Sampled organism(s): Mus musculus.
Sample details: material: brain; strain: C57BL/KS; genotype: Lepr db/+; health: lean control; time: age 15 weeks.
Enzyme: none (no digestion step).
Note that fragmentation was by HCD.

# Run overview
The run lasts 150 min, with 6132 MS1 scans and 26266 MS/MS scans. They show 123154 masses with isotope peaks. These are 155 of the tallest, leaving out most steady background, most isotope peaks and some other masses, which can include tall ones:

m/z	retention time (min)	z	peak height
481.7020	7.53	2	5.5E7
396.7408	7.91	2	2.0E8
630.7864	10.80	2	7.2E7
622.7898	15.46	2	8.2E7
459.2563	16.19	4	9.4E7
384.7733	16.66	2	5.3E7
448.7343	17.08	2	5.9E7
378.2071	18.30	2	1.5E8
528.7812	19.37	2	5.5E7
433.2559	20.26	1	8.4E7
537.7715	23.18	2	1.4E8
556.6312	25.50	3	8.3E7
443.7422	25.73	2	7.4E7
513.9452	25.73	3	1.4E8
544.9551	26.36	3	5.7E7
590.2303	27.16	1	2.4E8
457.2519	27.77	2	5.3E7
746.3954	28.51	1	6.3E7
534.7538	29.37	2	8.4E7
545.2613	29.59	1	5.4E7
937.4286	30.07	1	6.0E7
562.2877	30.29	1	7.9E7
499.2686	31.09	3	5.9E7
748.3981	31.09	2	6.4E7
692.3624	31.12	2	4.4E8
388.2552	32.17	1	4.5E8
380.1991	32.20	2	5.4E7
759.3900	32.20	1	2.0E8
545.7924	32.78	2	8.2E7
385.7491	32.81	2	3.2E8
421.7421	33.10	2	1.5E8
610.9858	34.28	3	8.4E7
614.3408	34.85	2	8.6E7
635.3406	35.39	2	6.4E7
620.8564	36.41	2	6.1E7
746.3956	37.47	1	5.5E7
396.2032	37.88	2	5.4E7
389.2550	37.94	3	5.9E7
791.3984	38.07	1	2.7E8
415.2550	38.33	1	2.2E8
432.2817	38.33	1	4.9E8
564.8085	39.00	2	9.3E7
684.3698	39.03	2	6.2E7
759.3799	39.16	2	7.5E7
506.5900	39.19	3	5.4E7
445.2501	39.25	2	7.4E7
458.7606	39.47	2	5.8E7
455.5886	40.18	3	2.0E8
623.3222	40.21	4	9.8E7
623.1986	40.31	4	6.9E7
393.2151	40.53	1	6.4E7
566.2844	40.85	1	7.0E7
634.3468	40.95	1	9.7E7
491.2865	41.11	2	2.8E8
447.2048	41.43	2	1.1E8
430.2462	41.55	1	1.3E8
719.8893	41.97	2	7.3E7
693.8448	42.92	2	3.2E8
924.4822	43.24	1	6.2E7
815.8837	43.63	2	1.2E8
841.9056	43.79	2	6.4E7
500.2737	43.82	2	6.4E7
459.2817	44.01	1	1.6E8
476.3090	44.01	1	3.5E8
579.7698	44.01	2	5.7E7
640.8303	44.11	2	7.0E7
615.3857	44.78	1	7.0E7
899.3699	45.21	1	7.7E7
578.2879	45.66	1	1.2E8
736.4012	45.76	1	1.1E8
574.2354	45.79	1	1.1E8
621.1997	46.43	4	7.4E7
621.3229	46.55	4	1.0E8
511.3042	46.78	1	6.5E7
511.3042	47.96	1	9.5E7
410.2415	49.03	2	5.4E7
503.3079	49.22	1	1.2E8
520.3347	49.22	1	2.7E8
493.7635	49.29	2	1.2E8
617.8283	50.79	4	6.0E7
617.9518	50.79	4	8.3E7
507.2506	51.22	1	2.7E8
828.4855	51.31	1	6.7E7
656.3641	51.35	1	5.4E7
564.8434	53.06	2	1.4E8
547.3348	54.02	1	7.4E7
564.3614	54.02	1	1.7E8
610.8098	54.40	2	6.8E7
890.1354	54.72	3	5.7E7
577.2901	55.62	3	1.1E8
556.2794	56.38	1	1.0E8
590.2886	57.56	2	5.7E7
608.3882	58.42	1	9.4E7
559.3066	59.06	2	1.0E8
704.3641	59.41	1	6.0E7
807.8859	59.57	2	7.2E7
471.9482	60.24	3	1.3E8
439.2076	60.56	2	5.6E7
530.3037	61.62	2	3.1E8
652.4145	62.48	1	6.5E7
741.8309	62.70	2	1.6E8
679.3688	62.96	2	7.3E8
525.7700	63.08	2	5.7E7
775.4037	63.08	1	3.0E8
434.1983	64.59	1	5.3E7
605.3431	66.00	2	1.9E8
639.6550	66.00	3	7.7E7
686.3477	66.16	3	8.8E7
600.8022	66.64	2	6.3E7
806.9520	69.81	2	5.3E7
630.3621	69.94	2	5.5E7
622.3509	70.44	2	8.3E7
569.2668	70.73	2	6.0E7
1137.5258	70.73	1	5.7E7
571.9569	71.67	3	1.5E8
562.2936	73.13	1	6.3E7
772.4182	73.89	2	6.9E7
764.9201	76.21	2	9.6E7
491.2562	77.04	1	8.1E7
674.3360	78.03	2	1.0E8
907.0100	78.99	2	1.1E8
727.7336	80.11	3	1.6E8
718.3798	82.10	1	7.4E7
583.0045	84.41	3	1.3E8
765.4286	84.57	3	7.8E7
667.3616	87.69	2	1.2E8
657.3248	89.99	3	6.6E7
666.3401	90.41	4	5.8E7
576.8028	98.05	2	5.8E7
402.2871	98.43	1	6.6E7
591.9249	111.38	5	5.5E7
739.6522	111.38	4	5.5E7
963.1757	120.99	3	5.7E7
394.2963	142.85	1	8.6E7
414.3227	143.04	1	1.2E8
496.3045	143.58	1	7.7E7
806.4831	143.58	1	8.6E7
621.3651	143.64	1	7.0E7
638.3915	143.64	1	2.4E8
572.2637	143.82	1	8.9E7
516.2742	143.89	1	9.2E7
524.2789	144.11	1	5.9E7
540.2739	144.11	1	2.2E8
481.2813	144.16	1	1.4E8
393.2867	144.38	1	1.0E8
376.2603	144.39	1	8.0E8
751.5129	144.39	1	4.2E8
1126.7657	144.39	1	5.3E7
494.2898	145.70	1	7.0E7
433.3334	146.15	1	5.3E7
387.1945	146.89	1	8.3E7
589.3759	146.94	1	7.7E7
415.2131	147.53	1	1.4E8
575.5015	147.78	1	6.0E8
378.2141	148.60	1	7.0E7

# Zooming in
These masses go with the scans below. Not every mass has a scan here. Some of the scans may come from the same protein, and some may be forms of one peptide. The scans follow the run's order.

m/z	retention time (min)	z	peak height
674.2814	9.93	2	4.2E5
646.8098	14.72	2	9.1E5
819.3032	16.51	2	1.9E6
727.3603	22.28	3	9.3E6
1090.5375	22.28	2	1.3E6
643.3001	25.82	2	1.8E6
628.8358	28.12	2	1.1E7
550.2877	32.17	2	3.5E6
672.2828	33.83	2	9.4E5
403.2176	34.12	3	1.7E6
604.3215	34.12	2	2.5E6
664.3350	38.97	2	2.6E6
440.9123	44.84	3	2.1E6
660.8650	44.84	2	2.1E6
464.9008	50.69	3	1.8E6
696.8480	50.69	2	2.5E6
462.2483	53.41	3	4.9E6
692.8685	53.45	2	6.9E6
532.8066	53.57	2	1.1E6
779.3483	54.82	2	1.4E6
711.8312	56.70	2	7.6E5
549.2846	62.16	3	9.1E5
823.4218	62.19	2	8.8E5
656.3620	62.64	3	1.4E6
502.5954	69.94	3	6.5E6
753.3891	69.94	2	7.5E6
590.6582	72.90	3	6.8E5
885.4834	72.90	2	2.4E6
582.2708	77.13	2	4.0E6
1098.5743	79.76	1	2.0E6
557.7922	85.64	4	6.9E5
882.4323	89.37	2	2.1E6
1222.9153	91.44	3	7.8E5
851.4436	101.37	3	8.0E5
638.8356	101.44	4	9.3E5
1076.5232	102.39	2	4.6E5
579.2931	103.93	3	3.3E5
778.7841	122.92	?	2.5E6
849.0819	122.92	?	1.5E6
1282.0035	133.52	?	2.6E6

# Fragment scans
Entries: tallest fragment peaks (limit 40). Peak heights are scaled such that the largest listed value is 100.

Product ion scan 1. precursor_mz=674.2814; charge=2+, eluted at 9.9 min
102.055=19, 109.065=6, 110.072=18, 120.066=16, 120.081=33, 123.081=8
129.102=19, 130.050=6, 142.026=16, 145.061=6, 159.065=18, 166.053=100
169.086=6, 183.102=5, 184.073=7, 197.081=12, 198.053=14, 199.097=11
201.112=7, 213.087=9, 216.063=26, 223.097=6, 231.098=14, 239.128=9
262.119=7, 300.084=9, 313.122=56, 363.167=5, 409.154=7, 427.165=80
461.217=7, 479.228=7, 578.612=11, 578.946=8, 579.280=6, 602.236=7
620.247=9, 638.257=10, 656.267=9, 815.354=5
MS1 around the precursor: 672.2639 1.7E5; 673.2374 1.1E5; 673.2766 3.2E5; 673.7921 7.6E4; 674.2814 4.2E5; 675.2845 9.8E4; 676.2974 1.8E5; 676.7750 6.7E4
Peptide call: no confident match

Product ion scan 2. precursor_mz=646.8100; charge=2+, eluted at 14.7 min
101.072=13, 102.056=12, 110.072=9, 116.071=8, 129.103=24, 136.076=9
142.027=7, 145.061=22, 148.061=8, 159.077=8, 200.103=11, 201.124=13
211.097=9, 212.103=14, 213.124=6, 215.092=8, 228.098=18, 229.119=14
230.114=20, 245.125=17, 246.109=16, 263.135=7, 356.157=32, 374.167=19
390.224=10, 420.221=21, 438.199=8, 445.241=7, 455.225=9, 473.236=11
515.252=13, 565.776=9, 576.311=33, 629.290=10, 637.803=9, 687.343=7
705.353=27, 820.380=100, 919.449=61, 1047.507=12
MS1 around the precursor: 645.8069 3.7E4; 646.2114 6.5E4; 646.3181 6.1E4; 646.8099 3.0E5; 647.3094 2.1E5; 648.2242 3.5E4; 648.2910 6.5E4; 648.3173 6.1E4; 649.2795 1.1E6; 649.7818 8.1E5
Peptide call: SGTQVDEGVRSAS
Posterior probability: 99%
From: Dihydropyrimidinase-related protein 3 (Dpysl3, Q62188)
Matched peaks: 420.221 = y4, 576.311 = y6, 705.353 = y7, 820.380 = y8, 919.449 = y9, 1047.507 = y10, 145.061 = b2, 246.109 = b3, 374.167 = b4, 473.236 = b5, 515.252 = b10^2+, 159.077 = y2-18, 687.343 = y7-18, 565.776 = y11-18^2+, 228.098 = b3-18, 356.157 = b4-18, 455.225 = b5-18, 445.241 = a5, 637.803 = p-18^2+, 212.103 = internal TQ-18, 230.114 = internal TQ, 101.072 = imm Q, 102.056 = imm E

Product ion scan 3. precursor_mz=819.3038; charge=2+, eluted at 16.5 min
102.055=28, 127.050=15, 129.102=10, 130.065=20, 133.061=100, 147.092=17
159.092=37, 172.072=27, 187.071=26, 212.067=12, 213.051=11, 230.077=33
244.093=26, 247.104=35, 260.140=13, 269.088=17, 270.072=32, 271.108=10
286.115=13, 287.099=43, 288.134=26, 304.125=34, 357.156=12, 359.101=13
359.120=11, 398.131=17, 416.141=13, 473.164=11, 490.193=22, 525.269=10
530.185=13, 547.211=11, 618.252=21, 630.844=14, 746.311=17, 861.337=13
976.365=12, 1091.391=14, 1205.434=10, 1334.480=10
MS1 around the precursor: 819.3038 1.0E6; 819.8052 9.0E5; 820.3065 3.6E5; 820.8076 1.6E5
Peptide call: WTSDQQDDDGGEGNN
Posterior probability: 99%
From: 14-3-3 protein gamma (Ywhag, P61982)
Matched peaks: 133.061 = y1, 247.104 = y2, 304.125 = y3, 547.211 = y6, 288.134 = b2, 490.193 = b4, 618.252 = b5, 746.311 = b6, 861.337 = b7, 976.365 = b8, 1091.391 = b9, 1205.434 = b11, 1334.480 = b12, 230.077 = y2-17, 286.115 = y3-18, 287.099 = y3-17, 416.141 = y4-17, 473.164 = y5-17, 530.185 = y6-17, 357.156 = b3-18, 260.140 = a2, 172.072 = internal GN, 187.071 = internal GE, 244.093 = internal DQ, 359.120 = internal QDD, 102.055 = imm E, 159.092 = imm W

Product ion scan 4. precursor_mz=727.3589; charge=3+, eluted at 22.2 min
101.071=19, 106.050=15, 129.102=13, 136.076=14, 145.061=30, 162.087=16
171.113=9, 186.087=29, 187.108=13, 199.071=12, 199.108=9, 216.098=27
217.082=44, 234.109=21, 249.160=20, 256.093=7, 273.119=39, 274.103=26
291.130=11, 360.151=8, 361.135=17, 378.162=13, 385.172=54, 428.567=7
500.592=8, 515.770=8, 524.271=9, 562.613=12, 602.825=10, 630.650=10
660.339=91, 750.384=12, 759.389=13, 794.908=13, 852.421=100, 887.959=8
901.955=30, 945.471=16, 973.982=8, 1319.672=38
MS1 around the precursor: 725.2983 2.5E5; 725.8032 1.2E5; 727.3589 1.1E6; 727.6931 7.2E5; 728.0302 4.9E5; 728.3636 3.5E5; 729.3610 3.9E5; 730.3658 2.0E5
Peptide call: YIKRAQTGSAGADPTADVSGQS
Posterior probability: 90%
From: CLIP-associating protein 2 (Clasp2, Q8BRT1)
Matched peaks: 106.050 = y1, 234.109 = y2, 291.130 = y3, 378.162 = y4, 602.825 = b12^2+, 1319.672 = b13, 660.339 = b13^2+, 759.389 = b15^2+, 794.908 = b16^2+, 852.421 = b17^2+, 901.955 = b18^2+, 945.471 = b19^2+, 973.982 = b20^2+, 216.098 = y2-18, 217.082 = y2-17, 273.119 = y3-18, 274.103 = y3-17, 360.151 = y4-18, 361.135 = y4-17, 750.384 = b15-18^2+, 249.160 = a2, 145.061 = internal GS, 171.113 = internal PT-28, 186.087 = internal GQ, 187.108 = internal VS, 199.108 = internal PT, 385.172 = internal ADPT, 101.071 = imm Q, 136.076 = imm Y

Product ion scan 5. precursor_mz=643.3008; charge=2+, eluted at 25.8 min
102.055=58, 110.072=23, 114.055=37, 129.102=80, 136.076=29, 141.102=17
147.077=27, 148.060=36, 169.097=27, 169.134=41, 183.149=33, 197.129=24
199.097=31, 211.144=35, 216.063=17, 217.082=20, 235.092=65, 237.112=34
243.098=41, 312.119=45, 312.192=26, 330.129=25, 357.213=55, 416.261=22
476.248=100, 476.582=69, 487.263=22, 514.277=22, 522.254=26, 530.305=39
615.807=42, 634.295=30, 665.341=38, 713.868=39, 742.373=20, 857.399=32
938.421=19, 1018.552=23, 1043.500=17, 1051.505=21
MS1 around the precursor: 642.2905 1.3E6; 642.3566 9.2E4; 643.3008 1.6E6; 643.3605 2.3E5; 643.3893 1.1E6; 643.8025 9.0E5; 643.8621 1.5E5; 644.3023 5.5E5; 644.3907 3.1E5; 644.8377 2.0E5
Peptide call: [Acetyl]-AESVDHKELSE
Posterior probability: 99%
From: Nucleosome assembly protein 1-like 2 (Nap1l2, P51860)
Matched peaks: 148.060 = y1, 235.092 = y2, 742.373 = y6, 857.399 = y7, 1043.500 = y9, 522.254 = y9^2+, 114.055 = b1, 243.098 = b2, 330.129 = b3, 938.421 = b8, 1051.505 = b9, 217.082 = y2-18, 312.119 = b3-18, 634.295 = p-18^2+, 102.055 = imm E, 110.072 = imm H

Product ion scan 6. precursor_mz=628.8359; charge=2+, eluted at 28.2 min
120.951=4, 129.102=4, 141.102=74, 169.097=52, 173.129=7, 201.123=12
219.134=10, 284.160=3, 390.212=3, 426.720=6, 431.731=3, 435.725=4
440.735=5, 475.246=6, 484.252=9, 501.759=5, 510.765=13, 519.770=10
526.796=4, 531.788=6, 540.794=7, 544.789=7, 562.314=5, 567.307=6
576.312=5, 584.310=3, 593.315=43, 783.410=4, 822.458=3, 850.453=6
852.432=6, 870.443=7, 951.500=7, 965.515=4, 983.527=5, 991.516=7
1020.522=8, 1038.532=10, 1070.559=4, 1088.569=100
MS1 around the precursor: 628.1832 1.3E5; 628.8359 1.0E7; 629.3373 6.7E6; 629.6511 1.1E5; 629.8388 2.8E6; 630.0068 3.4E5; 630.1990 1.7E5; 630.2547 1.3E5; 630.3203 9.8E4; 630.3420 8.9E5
Peptide call: APPGGRSNITSLS
Posterior probability: 99%
From: Dihydropyrimidinase-related protein 3 (Dpysl3, Q62188) (or a close relative)
Matched peaks: 219.134 = y2, 991.516 = y10, 1088.569 = y11, 544.789 = y11^2+, 593.315 = y12^2+, 169.097 = b2, 850.453 = b9, 951.500 = b10, 1038.532 = b11, 519.770 = b11^2+, 576.312 = b12^2+, 201.123 = y2-18, 1070.559 = y11-18, 584.310 = y12-18^2+, 1020.522 = b11-18, 510.765 = b11-18^2+, 567.307 = b12-18^2+, 141.102 = a2, 822.458 = a9

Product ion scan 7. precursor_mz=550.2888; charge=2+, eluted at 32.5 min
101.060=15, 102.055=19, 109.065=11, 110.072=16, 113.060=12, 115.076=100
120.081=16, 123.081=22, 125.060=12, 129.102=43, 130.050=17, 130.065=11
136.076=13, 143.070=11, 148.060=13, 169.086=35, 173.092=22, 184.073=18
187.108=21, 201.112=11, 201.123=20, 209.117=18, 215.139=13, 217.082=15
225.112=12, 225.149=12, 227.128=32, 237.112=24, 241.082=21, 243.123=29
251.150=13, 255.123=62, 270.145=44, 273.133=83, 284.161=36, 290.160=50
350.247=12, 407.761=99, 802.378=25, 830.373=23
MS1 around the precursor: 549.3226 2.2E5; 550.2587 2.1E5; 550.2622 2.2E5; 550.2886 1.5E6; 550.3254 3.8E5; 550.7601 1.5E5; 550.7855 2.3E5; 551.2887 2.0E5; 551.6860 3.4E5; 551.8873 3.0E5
Peptide call: not identified

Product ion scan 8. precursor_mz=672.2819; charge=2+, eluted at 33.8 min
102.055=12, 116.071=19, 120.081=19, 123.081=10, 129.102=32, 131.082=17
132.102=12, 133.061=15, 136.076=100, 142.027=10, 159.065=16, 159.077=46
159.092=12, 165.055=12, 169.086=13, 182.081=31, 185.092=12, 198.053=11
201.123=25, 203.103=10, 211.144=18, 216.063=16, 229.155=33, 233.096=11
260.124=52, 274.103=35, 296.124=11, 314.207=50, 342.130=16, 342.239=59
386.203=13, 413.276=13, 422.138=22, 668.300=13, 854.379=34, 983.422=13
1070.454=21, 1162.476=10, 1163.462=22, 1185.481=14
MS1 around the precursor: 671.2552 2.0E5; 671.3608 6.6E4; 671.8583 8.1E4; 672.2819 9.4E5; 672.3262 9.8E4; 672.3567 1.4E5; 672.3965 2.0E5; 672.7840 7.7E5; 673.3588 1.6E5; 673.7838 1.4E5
Peptide call: TGDSEWRDTNY
Posterior probability: 99%
From: Complement component 1 Q subcomponent-binding protein, mitochondrial (C1qbp, O35658)
Matched peaks: 182.081 = y1, 296.124 = y2, 668.300 = y5, 854.379 = y6, 983.422 = y7, 1070.454 = y8, 1185.481 = y9, 159.077 = b2, 274.103 = b3, 1162.476 = b10, 131.082 = a2, 102.055 = imm E, 136.076 = imm Y, 159.092 = imm W

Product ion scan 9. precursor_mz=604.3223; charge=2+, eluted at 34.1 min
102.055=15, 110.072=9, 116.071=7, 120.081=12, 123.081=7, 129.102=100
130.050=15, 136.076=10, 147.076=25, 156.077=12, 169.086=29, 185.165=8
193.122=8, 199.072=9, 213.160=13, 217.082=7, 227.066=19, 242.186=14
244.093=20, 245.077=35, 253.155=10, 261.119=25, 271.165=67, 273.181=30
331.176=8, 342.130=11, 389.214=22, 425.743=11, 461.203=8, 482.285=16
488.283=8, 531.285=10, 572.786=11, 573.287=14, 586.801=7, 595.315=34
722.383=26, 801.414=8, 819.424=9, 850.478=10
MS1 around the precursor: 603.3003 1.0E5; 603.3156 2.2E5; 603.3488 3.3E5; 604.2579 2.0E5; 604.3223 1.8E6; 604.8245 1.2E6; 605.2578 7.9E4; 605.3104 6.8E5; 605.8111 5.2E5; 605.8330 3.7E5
Peptide call: EDLKSFVKNQ
Posterior probability: 99%
From: Complement component 1 Q subcomponent-binding protein, mitochondrial (C1qbp, O35658)
Matched peaks: 147.076 = y1, 261.119 = y2, 389.214 = y3, 488.283 = y4, 722.383 = y6, 850.478 = y7, 425.743 = y7^2+, 482.285 = y8^2+, 245.077 = b2, 573.287 = b5, 819.424 = b7, 531.285 = b9^2+, 130.050 = y1-17, 244.093 = y2-17, 227.066 = b2-18, 801.414 = b7-18, 102.055 = a1, 217.082 = a2, 595.315 = p-18^2+, 242.186 = internal LK, 120.081 = imm F

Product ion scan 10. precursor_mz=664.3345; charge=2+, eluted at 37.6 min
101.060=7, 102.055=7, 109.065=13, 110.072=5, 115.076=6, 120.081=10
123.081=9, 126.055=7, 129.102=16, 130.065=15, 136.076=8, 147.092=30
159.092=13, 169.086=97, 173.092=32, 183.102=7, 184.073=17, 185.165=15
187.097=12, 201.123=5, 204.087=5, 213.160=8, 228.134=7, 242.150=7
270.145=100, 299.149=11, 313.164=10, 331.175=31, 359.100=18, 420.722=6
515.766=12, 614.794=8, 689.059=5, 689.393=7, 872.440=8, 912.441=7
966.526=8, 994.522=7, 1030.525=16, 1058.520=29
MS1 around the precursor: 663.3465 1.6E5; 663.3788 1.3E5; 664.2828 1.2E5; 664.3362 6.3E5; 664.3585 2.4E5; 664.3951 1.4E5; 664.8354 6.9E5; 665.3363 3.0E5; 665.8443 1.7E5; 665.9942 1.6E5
Peptide call: unknown

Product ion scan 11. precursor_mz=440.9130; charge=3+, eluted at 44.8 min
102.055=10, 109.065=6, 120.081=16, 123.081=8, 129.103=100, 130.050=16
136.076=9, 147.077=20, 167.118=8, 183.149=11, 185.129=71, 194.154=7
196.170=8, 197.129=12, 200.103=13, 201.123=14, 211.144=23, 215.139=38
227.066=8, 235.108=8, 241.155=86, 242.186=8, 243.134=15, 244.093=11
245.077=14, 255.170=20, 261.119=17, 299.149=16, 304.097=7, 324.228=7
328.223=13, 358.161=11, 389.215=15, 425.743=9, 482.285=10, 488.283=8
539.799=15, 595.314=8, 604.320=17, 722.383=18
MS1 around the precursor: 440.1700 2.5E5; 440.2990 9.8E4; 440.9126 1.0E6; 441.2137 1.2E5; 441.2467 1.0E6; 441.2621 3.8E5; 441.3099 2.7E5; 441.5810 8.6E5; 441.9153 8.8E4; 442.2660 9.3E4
Relative to scan 9, the neutral mass is about 113.09 Da heavier. Shared peaks include scan 9's y1, y2, y3, y4, y6, y7^2+ and y8^2+. Moved by the same mass: scan 9's b2 to 358.161 (b3 here).
Peptide call: LEDLKSFVKNQ
Posterior probability: 99%
From: Complement component 1 Q subcomponent-binding protein, mitochondrial (C1qbp, O35658)
Matched peaks: 147.077 = y1, 261.119 = y2, 389.215 = y3, 488.283 = y4, 722.383 = y6, 425.743 = y7^2+, 482.285 = y8^2+, 539.799 = y9^2+, 604.320 = y10^2+, 243.134 = b2, 358.161 = b3, 130.050 = y1-17, 244.093 = y2-17, 595.314 = y10-18^2+, 215.139 = a2, 102.055 = imm E, 120.081 = imm F

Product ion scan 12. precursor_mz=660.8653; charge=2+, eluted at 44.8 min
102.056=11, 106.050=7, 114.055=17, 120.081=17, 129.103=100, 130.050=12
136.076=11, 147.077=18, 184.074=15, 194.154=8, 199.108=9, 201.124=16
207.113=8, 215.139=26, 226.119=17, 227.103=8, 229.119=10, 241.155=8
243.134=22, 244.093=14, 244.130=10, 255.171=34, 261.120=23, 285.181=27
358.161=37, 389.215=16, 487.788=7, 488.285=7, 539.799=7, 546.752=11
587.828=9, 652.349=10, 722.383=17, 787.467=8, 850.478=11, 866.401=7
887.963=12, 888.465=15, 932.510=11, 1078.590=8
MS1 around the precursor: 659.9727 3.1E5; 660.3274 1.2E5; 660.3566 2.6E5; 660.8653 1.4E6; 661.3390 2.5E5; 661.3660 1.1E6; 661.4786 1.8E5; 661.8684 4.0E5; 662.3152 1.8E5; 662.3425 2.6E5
The same neutral mass as scan 11, in a different charge state and at about the same time. The peaks in common include scan 11's b2, b3, y1, y2, y3, y4, y6 and y9^2+.
Peptide call: LEDLKSFVKNQ
Posterior probability: 99%
From: Complement component 1 Q subcomponent-binding protein, mitochondrial (C1qbp, O35658)
Matched peaks: 147.077 = y1, 261.120 = y2, 389.215 = y3, 488.285 = y4, 722.383 = y6, 850.478 = y7, 1078.590 = y9, 539.799 = y9^2+, 243.134 = b2, 358.161 = b3, 932.510 = b8, 587.828 = b10^2+, 130.050 = y1-17, 244.093 = y2-17, 215.139 = a2, 652.349 = p-17^2+, 201.124 = internal DL-28, 229.119 = internal DL, 102.056 = imm E, 120.081 = imm F

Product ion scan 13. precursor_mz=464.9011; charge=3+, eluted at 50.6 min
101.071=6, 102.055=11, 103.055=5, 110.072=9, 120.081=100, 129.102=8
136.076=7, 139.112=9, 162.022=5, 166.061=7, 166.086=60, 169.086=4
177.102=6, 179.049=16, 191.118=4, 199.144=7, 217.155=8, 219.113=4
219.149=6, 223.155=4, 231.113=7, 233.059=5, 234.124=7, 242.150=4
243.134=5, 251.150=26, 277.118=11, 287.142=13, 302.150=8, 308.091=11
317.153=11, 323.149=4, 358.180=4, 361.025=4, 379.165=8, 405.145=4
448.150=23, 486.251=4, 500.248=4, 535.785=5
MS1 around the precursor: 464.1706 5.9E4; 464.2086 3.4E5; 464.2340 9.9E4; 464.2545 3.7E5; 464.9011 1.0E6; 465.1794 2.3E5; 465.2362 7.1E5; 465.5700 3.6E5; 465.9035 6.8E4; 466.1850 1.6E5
Peptide call: LHTEGDKAFVEF
Posterior probability: 90%
From: Complement component 1 Q subcomponent-binding protein, mitochondrial (C1qbp, O35658)
Matched peaks: 166.086 = y1, 251.150 = b2, 500.248 = b9^2+, 277.118 = y2-18, 223.155 = a2, 191.118 = internal AF-28, 219.113 = internal AF, 102.055 = imm E, 110.072 = imm H, 120.081 = imm F

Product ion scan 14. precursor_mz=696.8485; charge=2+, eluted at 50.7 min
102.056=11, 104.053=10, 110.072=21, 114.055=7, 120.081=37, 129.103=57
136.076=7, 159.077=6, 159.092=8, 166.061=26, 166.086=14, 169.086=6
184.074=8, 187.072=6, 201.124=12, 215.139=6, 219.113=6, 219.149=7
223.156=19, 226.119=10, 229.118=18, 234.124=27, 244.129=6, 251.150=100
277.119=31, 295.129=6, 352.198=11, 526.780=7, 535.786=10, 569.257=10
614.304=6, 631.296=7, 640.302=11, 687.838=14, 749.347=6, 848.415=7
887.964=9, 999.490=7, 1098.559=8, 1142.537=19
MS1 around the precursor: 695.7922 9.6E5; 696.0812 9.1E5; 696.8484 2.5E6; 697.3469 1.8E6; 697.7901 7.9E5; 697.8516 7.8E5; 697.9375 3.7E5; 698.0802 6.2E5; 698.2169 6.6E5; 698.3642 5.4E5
Peptide call: LHTEGDKAFVEF
Posterior probability: 99%
From: Complement component 1 Q subcomponent-binding protein, mitochondrial (C1qbp, O35658)
Matched peaks: 166.086 = y1, 295.129 = y2, 1142.537 = y10, 640.302 = y11^2+, 251.150 = b2, 352.198 = b3, 999.490 = b9, 1098.559 = b10, 614.304 = b11^2+, 277.119 = y2-18, 631.296 = y11-18^2+, 223.156 = a2, 687.838 = p-18^2+, 159.077 = internal EG-28, 187.072 = internal EG, 201.124 = internal VE-28, 219.113 = internal AF, 229.118 = internal VE, 244.129 = internal DK, 102.056 = imm E, 110.072 = imm H, 120.081 = imm F

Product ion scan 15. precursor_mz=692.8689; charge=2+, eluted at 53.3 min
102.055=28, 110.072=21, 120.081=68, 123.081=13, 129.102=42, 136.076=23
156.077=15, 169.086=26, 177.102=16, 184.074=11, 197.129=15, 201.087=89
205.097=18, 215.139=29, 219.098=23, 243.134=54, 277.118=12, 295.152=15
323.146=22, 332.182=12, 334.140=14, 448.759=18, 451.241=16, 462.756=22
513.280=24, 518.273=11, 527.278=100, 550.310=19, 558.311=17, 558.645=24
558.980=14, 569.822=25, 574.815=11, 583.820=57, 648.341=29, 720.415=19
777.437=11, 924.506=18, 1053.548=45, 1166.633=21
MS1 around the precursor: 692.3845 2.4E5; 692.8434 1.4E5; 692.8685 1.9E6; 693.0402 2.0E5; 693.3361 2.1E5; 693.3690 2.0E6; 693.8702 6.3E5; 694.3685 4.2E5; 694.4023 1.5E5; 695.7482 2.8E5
Peptide call: AGGHKVGLGFELEA
Posterior probability: 99%
From: Non-selective voltage-gated ion channel VDAC3 (Vdac3, Q60931)
Matched peaks: 219.098 = y2, 332.182 = y3, 323.146 = b4, 451.241 = b5, 550.310 = b6, 720.415 = b8, 777.437 = b9, 924.506 = b10, 462.756 = b10^2+, 1053.548 = b11, 527.278 = b11^2+, 1166.633 = b12, 583.820 = b12^2+, 648.341 = b13^2+, 201.087 = y2-18, 518.273 = b11-18^2+, 574.815 = b12-18^2+, 295.152 = a4, 177.102 = internal GF-28, 205.097 = internal GF, 215.139 = internal EL-28, 243.134 = internal EL, 277.118 = internal FE, 334.140 = internal GFE, 102.055 = imm E, 110.072 = imm H, 120.081 = imm F

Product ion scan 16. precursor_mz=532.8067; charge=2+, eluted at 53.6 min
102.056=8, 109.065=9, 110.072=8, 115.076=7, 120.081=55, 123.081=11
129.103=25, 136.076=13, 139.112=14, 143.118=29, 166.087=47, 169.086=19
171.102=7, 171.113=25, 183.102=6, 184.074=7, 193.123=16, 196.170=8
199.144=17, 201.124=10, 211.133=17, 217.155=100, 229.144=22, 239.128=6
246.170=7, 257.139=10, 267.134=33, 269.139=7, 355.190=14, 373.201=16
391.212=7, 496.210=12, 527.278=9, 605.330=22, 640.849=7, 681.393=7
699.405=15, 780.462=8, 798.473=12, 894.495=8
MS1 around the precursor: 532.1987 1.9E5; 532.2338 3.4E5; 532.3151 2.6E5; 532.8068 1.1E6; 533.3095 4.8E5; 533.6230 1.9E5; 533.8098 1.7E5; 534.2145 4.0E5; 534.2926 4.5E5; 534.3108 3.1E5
Peptide call: VAGEKITVTF
Posterior probability: 90%
From: Complement component 1 Q subcomponent-binding protein, mitochondrial (C1qbp, O35658)
Matched peaks: 166.087 = y1, 267.134 = y2, 894.495 = y8, 171.113 = b2, 699.405 = b7, 798.473 = b8, 681.393 = b7-18, 780.462 = b8-18, 143.118 = a2, 102.056 = imm E, 120.081 = imm F

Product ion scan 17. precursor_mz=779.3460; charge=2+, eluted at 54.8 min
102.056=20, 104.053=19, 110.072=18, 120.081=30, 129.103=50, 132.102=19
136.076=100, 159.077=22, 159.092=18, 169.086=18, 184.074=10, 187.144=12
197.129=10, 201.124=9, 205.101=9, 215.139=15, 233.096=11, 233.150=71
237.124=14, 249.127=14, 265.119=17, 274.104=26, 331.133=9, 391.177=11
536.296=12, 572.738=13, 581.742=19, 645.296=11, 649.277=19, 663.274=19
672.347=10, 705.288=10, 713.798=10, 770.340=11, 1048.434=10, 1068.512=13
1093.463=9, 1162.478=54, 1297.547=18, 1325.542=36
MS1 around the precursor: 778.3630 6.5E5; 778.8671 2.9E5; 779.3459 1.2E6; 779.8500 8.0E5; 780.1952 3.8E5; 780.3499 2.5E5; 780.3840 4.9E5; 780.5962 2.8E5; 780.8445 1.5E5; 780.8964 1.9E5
Compared with scan 8, this peptide measures about 214.13 Da heavier. Recurring here: scan 8's b2, b3 and b10. Moved by the same mass: scan 8's y6 to 1068.512 (y8 here).
Peptide call: TGDSEWRDTNYTL
Posterior probability: 99%
From: Complement component 1 Q subcomponent-binding protein, mitochondrial (C1qbp, O35658)
Matched peaks: 132.102 = y1, 233.150 = y2, 1068.512 = y8, 159.077 = b2, 274.104 = b3, 1048.434 = b9, 1162.478 = b10, 581.742 = b10^2+, 1325.542 = b11, 663.274 = b11^2+, 713.798 = b12^2+, 215.139 = y2-18, 572.738 = b10-18^2+, 705.288 = b12-17^2+, 1297.547 = a11, 770.340 = p-18^2+, 237.124 = internal YT-28, 265.119 = internal YT, 102.056 = imm E, 136.076 = imm Y, 159.092 = imm W

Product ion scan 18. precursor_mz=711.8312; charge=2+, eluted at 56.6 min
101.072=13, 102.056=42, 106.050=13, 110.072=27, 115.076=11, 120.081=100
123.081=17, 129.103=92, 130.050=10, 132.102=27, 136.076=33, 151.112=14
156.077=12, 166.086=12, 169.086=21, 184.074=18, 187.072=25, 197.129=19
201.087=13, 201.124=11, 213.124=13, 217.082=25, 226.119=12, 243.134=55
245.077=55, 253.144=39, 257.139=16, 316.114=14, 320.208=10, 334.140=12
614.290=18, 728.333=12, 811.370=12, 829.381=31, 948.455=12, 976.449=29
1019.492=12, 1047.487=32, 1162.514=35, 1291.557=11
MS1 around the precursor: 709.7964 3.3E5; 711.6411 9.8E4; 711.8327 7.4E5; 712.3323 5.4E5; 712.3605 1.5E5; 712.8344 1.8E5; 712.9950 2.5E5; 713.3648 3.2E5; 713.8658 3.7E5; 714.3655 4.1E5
Peptide call: ADRGVDNTFADEL
Posterior probability: 99%
From: Complement component 1 Q subcomponent-binding protein, mitochondrial (C1qbp, O35658)
Matched peaks: 132.102 = y1, 187.072 = b2, 614.290 = b6, 728.333 = b7, 829.381 = b8, 976.449 = b9, 1047.487 = b10, 1162.514 = b11, 1291.557 = b12, 243.134 = y2-18, 811.370 = b8-18, 948.455 = a9, 1019.492 = a10, 316.114 = internal ADE, 334.140 = internal FAD, 102.056 = imm E, 120.081 = imm F

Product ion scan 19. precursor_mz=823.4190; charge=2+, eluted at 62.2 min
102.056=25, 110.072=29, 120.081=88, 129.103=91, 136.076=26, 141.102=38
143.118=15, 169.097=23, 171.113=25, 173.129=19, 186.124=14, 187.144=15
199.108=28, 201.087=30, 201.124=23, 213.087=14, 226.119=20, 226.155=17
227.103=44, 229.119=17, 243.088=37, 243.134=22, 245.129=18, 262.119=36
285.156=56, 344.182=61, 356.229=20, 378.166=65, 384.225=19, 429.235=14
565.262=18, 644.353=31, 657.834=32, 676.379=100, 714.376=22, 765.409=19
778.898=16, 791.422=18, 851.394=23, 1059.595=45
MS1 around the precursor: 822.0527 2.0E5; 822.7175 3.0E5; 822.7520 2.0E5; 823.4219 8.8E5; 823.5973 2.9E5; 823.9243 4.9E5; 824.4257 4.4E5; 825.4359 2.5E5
Compared with scan 15, this peptide measures about 261.10 Da heavier. Shifted by that mass, divided by the ion's charge: that scan's b11^2+ to 657.834 (b13^2+ here), b12^2+ to 714.376 (b14^2+ here), b13^2+ to 778.898 (b15^2+ here).
Peptide call: FNAGGHKVGLGFELEA
Posterior probability: 90%
From: Non-selective voltage-gated ion channel VDAC3 (Vdac3, Q60931)
Matched peaks: 262.119 = b2, 657.834 = b13^2+, 714.376 = b14^2+, 778.898 = b15^2+, 201.087 = y2-18, 102.056 = imm E, 110.072 = imm H, 120.081 = imm F

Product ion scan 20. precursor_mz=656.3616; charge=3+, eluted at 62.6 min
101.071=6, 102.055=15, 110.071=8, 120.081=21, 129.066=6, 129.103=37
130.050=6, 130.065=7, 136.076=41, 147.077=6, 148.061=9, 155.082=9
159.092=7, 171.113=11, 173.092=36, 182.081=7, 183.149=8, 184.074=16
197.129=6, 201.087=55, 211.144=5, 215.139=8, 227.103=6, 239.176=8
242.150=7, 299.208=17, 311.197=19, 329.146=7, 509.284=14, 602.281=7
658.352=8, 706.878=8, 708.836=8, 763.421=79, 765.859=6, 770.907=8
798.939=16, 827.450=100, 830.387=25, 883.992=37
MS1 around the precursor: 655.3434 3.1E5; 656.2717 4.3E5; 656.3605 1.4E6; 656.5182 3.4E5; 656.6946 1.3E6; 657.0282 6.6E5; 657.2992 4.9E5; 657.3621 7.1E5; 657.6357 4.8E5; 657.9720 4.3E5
Peptide call: AEIGAPIQGSREELVERL
Posterior probability: 90%
From: Splicing factor 3B subunit 2 (Sf3b2, Q3UJB0)
Matched peaks: 658.352 = y11^2+, 763.421 = y13^2+, 798.939 = y14^2+, 827.450 = y15^2+, 883.992 = y16^2+, 201.087 = b2, 173.092 = a2, 129.066 = internal GA, 171.113 = internal IG, 183.149 = internal PI-28, 211.144 = internal PI, 242.150 = internal IQ, 101.071 = imm Q, 102.055 = imm E

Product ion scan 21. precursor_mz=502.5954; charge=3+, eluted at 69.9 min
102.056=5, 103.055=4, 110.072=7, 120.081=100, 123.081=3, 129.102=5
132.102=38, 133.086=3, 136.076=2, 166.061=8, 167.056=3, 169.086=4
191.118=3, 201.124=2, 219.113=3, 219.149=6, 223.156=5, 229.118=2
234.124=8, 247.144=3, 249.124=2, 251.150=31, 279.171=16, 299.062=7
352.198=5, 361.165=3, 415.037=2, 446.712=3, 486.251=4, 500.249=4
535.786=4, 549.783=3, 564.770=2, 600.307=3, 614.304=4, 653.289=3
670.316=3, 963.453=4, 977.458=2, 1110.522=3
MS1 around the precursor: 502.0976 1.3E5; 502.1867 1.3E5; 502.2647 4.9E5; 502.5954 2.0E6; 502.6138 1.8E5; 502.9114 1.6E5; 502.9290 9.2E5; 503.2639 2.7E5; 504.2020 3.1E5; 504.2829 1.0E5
Relative to scan 14, the neutral mass is about 113.08 Da heavier. The peaks in common include scan 14's b2, b3 and b11^2+. Shifted by that mass: scan 14's y1 to 279.171 (y2 here).
Peptide call: LHTEGDKAFVEFL
Posterior probability: 99%
From: Complement component 1 Q subcomponent-binding protein, mitochondrial (C1qbp, O35658)
Matched peaks: 132.102 = y1, 279.171 = y2, 251.150 = b2, 352.198 = b3, 653.289 = b6, 500.249 = b9^2+, 549.783 = b10^2+, 614.304 = b11^2+, 223.156 = a2, 191.118 = internal AF-28, 201.124 = internal VE-28, 219.113 = internal AF, 219.149 = internal FV-28, 229.118 = internal VE, 247.144 = internal FV, 102.056 = imm E, 110.072 = imm H, 120.081 = imm F

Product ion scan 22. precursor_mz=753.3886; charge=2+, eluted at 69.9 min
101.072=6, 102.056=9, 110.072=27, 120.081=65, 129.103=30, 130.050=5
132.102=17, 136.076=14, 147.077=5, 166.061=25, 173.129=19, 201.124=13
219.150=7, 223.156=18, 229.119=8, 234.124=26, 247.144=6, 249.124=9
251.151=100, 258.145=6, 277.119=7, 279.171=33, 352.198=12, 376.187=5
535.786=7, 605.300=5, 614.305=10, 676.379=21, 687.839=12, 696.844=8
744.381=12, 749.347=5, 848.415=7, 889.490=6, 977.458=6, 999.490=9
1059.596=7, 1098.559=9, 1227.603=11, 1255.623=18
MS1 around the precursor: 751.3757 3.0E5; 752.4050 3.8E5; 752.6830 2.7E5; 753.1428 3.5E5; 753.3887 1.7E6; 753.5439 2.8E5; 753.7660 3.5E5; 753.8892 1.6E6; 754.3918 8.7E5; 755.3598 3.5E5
Same neutral mass as scan 21, at another charge and at about the same time. Shared peaks include scan 21's b2, b3, b11^2+, y1 and y2.
Peptide call: LHTEGDKAFVEFL
Posterior probability: 99%
From: Complement component 1 Q subcomponent-binding protein, mitochondrial (C1qbp, O35658)
Matched peaks: 132.102 = y1, 279.171 = y2, 1255.623 = y11, 696.844 = y12^2+, 251.151 = b2, 352.198 = b3, 999.490 = b9, 1098.559 = b10, 1227.603 = b11, 614.305 = b11^2+, 687.839 = b12^2+, 605.300 = b11-18^2+, 223.156 = a2, 744.381 = p-18^2+, 201.124 = internal VE-28, 219.150 = internal FV-28, 229.119 = internal VE, 247.144 = internal FV, 249.124 = internal EF-28, 277.119 = internal EF, 376.187 = internal FVE, 102.056 = imm E, 110.072 = imm H, 120.081 = imm F

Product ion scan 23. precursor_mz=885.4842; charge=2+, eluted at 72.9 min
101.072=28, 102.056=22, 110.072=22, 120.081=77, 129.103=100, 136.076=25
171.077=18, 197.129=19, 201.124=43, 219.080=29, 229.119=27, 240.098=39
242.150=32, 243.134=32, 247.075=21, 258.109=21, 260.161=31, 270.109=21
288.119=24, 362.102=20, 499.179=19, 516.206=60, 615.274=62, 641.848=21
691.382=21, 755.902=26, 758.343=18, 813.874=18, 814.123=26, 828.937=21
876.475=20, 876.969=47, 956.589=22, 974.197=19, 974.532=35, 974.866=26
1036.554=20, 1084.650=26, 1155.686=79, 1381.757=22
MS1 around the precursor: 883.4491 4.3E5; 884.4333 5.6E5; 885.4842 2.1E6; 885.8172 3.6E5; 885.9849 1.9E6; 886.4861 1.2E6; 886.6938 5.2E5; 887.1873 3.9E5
Peptide call: [Acetyl]-SGTNNVAQARKLVEQL
Posterior probability: 99%
From: Guanine nucleotide-binding protein G(I)/G(S)/G(O) subunit gamma-7 (Gng7, Q61016)
Matched peaks: 260.161 = y2, 956.589 = y8, 1084.650 = y9, 1155.686 = y10, 288.119 = b3, 516.206 = b5, 615.274 = b6, 641.848 = b12^2+, 1381.757 = b13, 691.382 = b13^2+, 755.902 = b14^2+, 242.150 = y2-18, 243.134 = y2-17, 270.109 = b3-18, 499.179 = b5-17, 102.056 = a1, 876.475 = p-18^2+, 876.969 = p-17^2+, 201.124 = internal VE-28, 229.119 = internal VE, 240.098 = internal EQ-18, 258.109 = internal EQ, 101.072 = imm Q

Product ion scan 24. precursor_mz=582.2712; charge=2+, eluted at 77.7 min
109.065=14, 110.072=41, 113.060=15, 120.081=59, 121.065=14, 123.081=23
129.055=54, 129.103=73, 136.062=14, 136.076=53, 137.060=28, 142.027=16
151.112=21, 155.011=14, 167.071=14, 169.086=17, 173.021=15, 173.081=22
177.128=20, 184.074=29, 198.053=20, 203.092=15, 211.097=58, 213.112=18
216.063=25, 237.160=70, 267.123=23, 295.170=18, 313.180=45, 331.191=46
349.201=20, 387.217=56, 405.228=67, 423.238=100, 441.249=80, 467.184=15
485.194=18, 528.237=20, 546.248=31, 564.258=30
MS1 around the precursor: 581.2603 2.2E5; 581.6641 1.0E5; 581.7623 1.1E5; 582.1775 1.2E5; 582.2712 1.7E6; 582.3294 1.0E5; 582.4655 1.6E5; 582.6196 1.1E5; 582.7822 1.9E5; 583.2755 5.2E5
Peptide call: unidentified

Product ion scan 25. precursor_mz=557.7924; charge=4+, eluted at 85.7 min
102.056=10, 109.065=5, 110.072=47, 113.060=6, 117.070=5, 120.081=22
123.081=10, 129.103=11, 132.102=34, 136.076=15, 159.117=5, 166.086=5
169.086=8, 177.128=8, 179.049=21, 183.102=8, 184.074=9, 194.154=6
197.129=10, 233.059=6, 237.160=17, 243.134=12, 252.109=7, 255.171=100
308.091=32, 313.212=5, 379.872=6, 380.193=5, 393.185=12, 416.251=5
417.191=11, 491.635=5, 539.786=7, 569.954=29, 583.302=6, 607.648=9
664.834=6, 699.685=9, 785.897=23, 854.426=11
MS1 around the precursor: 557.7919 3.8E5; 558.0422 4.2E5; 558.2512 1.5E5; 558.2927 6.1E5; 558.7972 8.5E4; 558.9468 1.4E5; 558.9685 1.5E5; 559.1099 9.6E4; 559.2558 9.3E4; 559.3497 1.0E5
Peptide call: HNKLDKDNLSYIEHIFEI
Posterior probability: 90%
From: Astrocytic phosphoprotein PEA-15 (Pea15, Q62048)
Matched peaks: 132.102 = y1, 252.109 = b2, 539.786 = b9^2+, 583.302 = b10^2+, 664.834 = b11^2+, 785.897 = b13^2+, 854.426 = b14^2+, 569.954 = b14^3+, 607.648 = b15^3+, 699.685 = b17^3+, 243.134 = y2-18, 380.193 = internal IEH, 102.056 = imm E, 110.072 = imm H, 120.081 = imm F, 136.076 = imm Y

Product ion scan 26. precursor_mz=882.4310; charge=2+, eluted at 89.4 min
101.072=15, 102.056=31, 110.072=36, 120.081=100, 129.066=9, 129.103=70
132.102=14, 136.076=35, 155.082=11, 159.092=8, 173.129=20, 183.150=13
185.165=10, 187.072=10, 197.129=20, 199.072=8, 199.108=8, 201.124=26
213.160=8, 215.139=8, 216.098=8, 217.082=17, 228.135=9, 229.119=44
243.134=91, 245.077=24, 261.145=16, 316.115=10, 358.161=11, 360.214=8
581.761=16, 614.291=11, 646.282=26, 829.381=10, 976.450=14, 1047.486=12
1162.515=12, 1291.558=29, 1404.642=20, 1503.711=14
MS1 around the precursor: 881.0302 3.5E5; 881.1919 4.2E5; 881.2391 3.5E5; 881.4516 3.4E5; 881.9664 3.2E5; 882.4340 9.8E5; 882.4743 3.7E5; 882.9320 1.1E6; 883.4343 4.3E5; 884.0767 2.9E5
Compared with scan 18, this peptide measures about 341.20 Da heavier. The peaks in common include scan 18's b2, b6, b8, b9, b10, b11, b12 and y1.
Peptide call: ADRGVDNTFADELVEL
Posterior probability: 99%
From: Complement component 1 Q subcomponent-binding protein, mitochondrial (C1qbp, O35658)
Matched peaks: 132.102 = y1, 261.145 = y2, 360.214 = y3, 187.072 = b2, 614.291 = b6, 829.381 = b8, 976.450 = b9, 1047.486 = b10, 1162.515 = b11, 581.761 = b11^2+, 1291.558 = b12, 646.282 = b12^2+, 1404.642 = b13, 1503.711 = b14, 243.134 = y2-18, 185.165 = internal LV-28, 201.124 = internal VE-28, 213.160 = internal LV, 216.098 = internal NT, 217.082 = internal DE-28, 229.119 = internal VE, 245.077 = internal DE, 316.115 = internal ADE, 358.161 = internal DEL, 102.056 = imm E, 120.081 = imm F

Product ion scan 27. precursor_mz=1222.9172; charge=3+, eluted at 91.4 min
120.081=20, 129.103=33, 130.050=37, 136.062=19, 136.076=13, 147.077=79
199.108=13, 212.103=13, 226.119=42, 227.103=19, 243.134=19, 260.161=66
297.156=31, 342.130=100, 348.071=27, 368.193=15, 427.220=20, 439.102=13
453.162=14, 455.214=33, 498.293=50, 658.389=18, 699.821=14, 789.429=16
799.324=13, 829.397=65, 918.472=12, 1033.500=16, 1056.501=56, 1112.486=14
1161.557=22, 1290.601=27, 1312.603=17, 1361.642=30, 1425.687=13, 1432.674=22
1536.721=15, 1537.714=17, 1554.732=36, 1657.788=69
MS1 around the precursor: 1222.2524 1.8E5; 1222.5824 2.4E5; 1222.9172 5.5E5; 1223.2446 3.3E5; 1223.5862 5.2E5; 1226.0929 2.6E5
Peptide call: none found

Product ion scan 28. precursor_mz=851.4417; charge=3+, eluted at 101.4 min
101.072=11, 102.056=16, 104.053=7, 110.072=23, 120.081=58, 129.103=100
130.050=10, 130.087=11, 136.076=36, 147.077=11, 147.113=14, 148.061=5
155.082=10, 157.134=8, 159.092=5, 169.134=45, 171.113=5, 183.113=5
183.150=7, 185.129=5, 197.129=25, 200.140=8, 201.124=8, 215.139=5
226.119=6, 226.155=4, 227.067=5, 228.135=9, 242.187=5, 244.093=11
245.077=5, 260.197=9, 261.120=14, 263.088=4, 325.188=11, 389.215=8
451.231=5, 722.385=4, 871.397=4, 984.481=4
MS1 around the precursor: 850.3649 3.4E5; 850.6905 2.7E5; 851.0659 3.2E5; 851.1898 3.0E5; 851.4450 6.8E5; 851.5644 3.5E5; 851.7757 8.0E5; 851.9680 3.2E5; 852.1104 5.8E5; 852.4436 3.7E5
Compared with scan 11, the neutral mass is about 1231.59 Da heavier. Shared peaks include that scan's y1, y2, y3 and y6.
Peptide call: ALEHQEYITFLEDLKSFVKNQ
Posterior probability: 90%
From: Complement component 1 Q subcomponent-binding protein, mitochondrial (C1qbp, O35658)
Matched peaks: 147.077 = y1, 261.120 = y2, 389.215 = y3, 722.385 = y6, 185.129 = b2, 451.231 = b4, 226.119 = b4^2+, 871.397 = b7, 984.481 = b8, 130.050 = y1-17, 244.093 = y2-17, 157.134 = a2, 101.072 = imm Q, 102.056 = imm E, 110.072 = imm H, 120.081 = imm F, 136.076 = imm Y

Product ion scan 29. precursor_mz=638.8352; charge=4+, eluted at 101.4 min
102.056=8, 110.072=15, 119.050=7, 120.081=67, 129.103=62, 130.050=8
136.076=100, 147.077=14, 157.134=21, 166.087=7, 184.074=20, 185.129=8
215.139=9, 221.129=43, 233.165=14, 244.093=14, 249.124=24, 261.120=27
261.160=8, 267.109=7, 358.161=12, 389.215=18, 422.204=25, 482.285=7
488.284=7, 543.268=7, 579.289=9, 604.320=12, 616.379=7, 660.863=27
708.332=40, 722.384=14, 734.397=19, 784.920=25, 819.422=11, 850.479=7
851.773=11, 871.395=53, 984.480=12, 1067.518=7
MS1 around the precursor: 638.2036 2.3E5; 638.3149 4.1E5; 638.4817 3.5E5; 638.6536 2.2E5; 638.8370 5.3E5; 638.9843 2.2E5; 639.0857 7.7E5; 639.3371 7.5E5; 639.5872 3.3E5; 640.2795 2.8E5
Same neutral mass as scan 28, at another charge and at about the same time. The peaks in common include scan 28's b2, b7, b8, y1, y2, y3 and y6.
Peptide call: ALEHQEYITFLEDLKSFVKNQ
Posterior probability: 99%
From: Complement component 1 Q subcomponent-binding protein, mitochondrial (C1qbp, O35658)
Matched peaks: 147.077 = y1, 261.120 = y2, 389.215 = y3, 488.284 = y4, 722.384 = y6, 850.479 = y7, 482.285 = y8^2+, 604.320 = y10^2+, 660.863 = y11^2+, 734.397 = y12^2+, 784.920 = y13^2+, 185.129 = b2, 579.289 = b5, 708.332 = b6, 871.395 = b7, 984.480 = b8, 543.268 = b9^2+, 130.050 = y1-17, 244.093 = y2-17, 1067.518 = b9-18, 157.134 = a2, 215.139 = internal IT, 221.129 = internal TF-28, 233.165 = internal FL-28, 249.124 = internal TF, 261.160 = internal FL, 267.109 = internal EH, 358.161 = internal LED, 102.056 = imm E, 110.072 = imm H, 120.081 = imm F, 136.076 = imm Y

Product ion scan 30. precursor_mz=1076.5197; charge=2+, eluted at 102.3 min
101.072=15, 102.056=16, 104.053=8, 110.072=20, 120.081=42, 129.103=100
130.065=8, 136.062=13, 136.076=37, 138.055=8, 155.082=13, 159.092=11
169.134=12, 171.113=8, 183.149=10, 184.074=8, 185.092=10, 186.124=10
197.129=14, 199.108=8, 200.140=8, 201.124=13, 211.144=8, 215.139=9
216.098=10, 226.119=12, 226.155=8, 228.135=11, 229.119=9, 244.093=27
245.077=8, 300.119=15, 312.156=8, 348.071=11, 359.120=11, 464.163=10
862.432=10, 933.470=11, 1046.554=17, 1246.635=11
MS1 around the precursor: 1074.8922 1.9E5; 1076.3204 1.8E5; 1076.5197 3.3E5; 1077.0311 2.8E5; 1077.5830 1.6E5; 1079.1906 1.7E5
Peptide call: LAKTAFDDAIAELDTLNEDS
Posterior probability: 90%
From: 14-3-3 protein gamma (Ywhag, P61982)
Matched peaks: 464.163 = y4, 862.432 = b8, 933.470 = b9, 1046.554 = b10, 1246.635 = b12, 102.056 = imm E, 120.081 = imm F

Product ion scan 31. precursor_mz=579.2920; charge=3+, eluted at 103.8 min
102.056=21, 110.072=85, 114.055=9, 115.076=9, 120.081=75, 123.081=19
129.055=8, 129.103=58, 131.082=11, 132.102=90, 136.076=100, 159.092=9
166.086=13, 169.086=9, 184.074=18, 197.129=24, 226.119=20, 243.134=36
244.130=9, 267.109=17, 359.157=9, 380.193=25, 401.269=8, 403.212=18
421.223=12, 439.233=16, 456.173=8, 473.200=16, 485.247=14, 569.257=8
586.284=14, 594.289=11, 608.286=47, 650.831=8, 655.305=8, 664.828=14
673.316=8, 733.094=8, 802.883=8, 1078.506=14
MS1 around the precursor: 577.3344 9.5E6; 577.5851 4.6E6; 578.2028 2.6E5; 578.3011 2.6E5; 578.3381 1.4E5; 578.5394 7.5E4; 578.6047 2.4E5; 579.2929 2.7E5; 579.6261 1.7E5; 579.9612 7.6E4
Peptide call: DKDNLSYIEHIFEI
Posterior probability: 98%
From: Astrocytic phosphoprotein PEA-15 (Pea15, Q62048)
Matched peaks: 132.102 = y1, 244.130 = b2, 359.157 = b3, 473.200 = b4, 586.284 = b5, 673.316 = b6, 1078.506 = b9, 608.286 = b10^2+, 664.828 = b11^2+, 802.883 = b13^2+, 243.134 = y2-18, 226.119 = b2-18, 114.055 = b2-17^2+, 456.173 = b4-17, 569.257 = b5-17, 655.305 = b6-18, 267.109 = internal EH, 380.193 = internal IEH, 102.056 = imm E, 110.072 = imm H, 120.081 = imm F, 136.076 = imm Y

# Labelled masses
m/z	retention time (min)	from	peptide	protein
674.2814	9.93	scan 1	unknown	-
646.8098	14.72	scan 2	SGTQVDEGVRSAS	Dpysl3
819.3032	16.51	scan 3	WTSDQQDDDGGEGNN	Ywhag
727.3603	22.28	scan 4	YIKRAQTGSAGADPTADVSGQS	Clasp2
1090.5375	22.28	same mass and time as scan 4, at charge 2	YIKRAQTGSAGADPTADVSGQS	Clasp2
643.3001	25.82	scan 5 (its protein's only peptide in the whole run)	[Acetyl]-AESVDHKELSE	Nap1l2 (rests on one peptide)
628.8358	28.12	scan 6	APPGGRSNITSLS	Dpysl3 (or a close relative)
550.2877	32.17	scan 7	unknown	-
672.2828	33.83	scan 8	TGDSEWRDTNY	C1qbp
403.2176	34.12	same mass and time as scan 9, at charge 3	EDLKSFVKNQ	C1qbp
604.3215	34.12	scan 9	EDLKSFVKNQ	C1qbp
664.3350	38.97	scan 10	unknown	-
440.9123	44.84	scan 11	LEDLKSFVKNQ	C1qbp
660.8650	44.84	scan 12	LEDLKSFVKNQ	C1qbp
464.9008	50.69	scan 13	LHTEGDKAFVEF	C1qbp
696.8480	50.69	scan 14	LHTEGDKAFVEF	C1qbp
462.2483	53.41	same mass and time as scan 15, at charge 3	AGGHKVGLGFELEA	Vdac3
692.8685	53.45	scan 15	AGGHKVGLGFELEA	Vdac3
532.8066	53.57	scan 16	VAGEKITVTF	C1qbp
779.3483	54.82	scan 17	TGDSEWRDTNYTL	C1qbp
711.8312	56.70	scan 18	ADRGVDNTFADEL	C1qbp
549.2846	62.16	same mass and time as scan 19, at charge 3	FNAGGHKVGLGFELEA	Vdac3
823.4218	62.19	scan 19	FNAGGHKVGLGFELEA	Vdac3
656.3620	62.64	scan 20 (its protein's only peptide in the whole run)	AEIGAPIQGSREELVERL	Sf3b2 (rests on one peptide)
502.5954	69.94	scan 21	LHTEGDKAFVEFL	C1qbp
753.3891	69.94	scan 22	LHTEGDKAFVEFL	C1qbp
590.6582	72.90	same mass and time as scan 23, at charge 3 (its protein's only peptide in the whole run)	[Acetyl]-SGTNNVAQARKLVEQL	Gng7 (rests on one peptide)
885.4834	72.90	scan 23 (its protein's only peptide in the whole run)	[Acetyl]-SGTNNVAQARKLVEQL	Gng7 (rests on one peptide)
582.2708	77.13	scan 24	unknown	-
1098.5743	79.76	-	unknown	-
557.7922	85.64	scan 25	HNKLDKDNLSYIEHIFEI	Pea15
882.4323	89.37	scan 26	ADRGVDNTFADELVEL	C1qbp
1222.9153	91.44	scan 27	unknown	-
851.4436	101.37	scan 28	ALEHQEYITFLEDLKSFVKNQ	C1qbp
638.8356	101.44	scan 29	ALEHQEYITFLEDLKSFVKNQ	C1qbp
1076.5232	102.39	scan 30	LAKTAFDDAIAELDTLNEDS	Ywhag
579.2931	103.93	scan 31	DKDNLSYIEHIFEI	Pea15
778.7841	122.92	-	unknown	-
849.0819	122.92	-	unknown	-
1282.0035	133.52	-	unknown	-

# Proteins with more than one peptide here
- Scans 2 and 6: 2 peptides of Dihydropyrimidinase-related protein 3 (Dpysl3, Q62188). These scans cover residues 541-553 and 558-570 of its 570 residues. 1 of the peptides could also come from a close relative.
- Scans 3 and 30: 2 peptides of 14-3-3 protein gamma (Ywhag, P61982). These scans cover residues 196-215 and 233-247 of its 247 residues.
- Scans 8, 9, 11, 12, 13, 14, 16, 17, 18, 21, 22, 26, 28 and 29: 10 peptides of Complement component 1 Q subcomponent-binding protein, mitochondrial (C1qbp, O35658). These scans cover residues 71-83, 121-130, 210-222, 240-255 and 258-278 of its 278 residues.
- Scans 15 and 19: 2 peptides of Non-selective voltage-gated ion channel VDAC3 (Vdac3, Q60931). These scans cover residues 268-283 of its 283 residues.
- Scans 25 and 31: 2 peptides of Astrocytic phosphoprotein PEA-15 (Pea15, Q62048). These scans cover residues 52-69 of its 130 residues.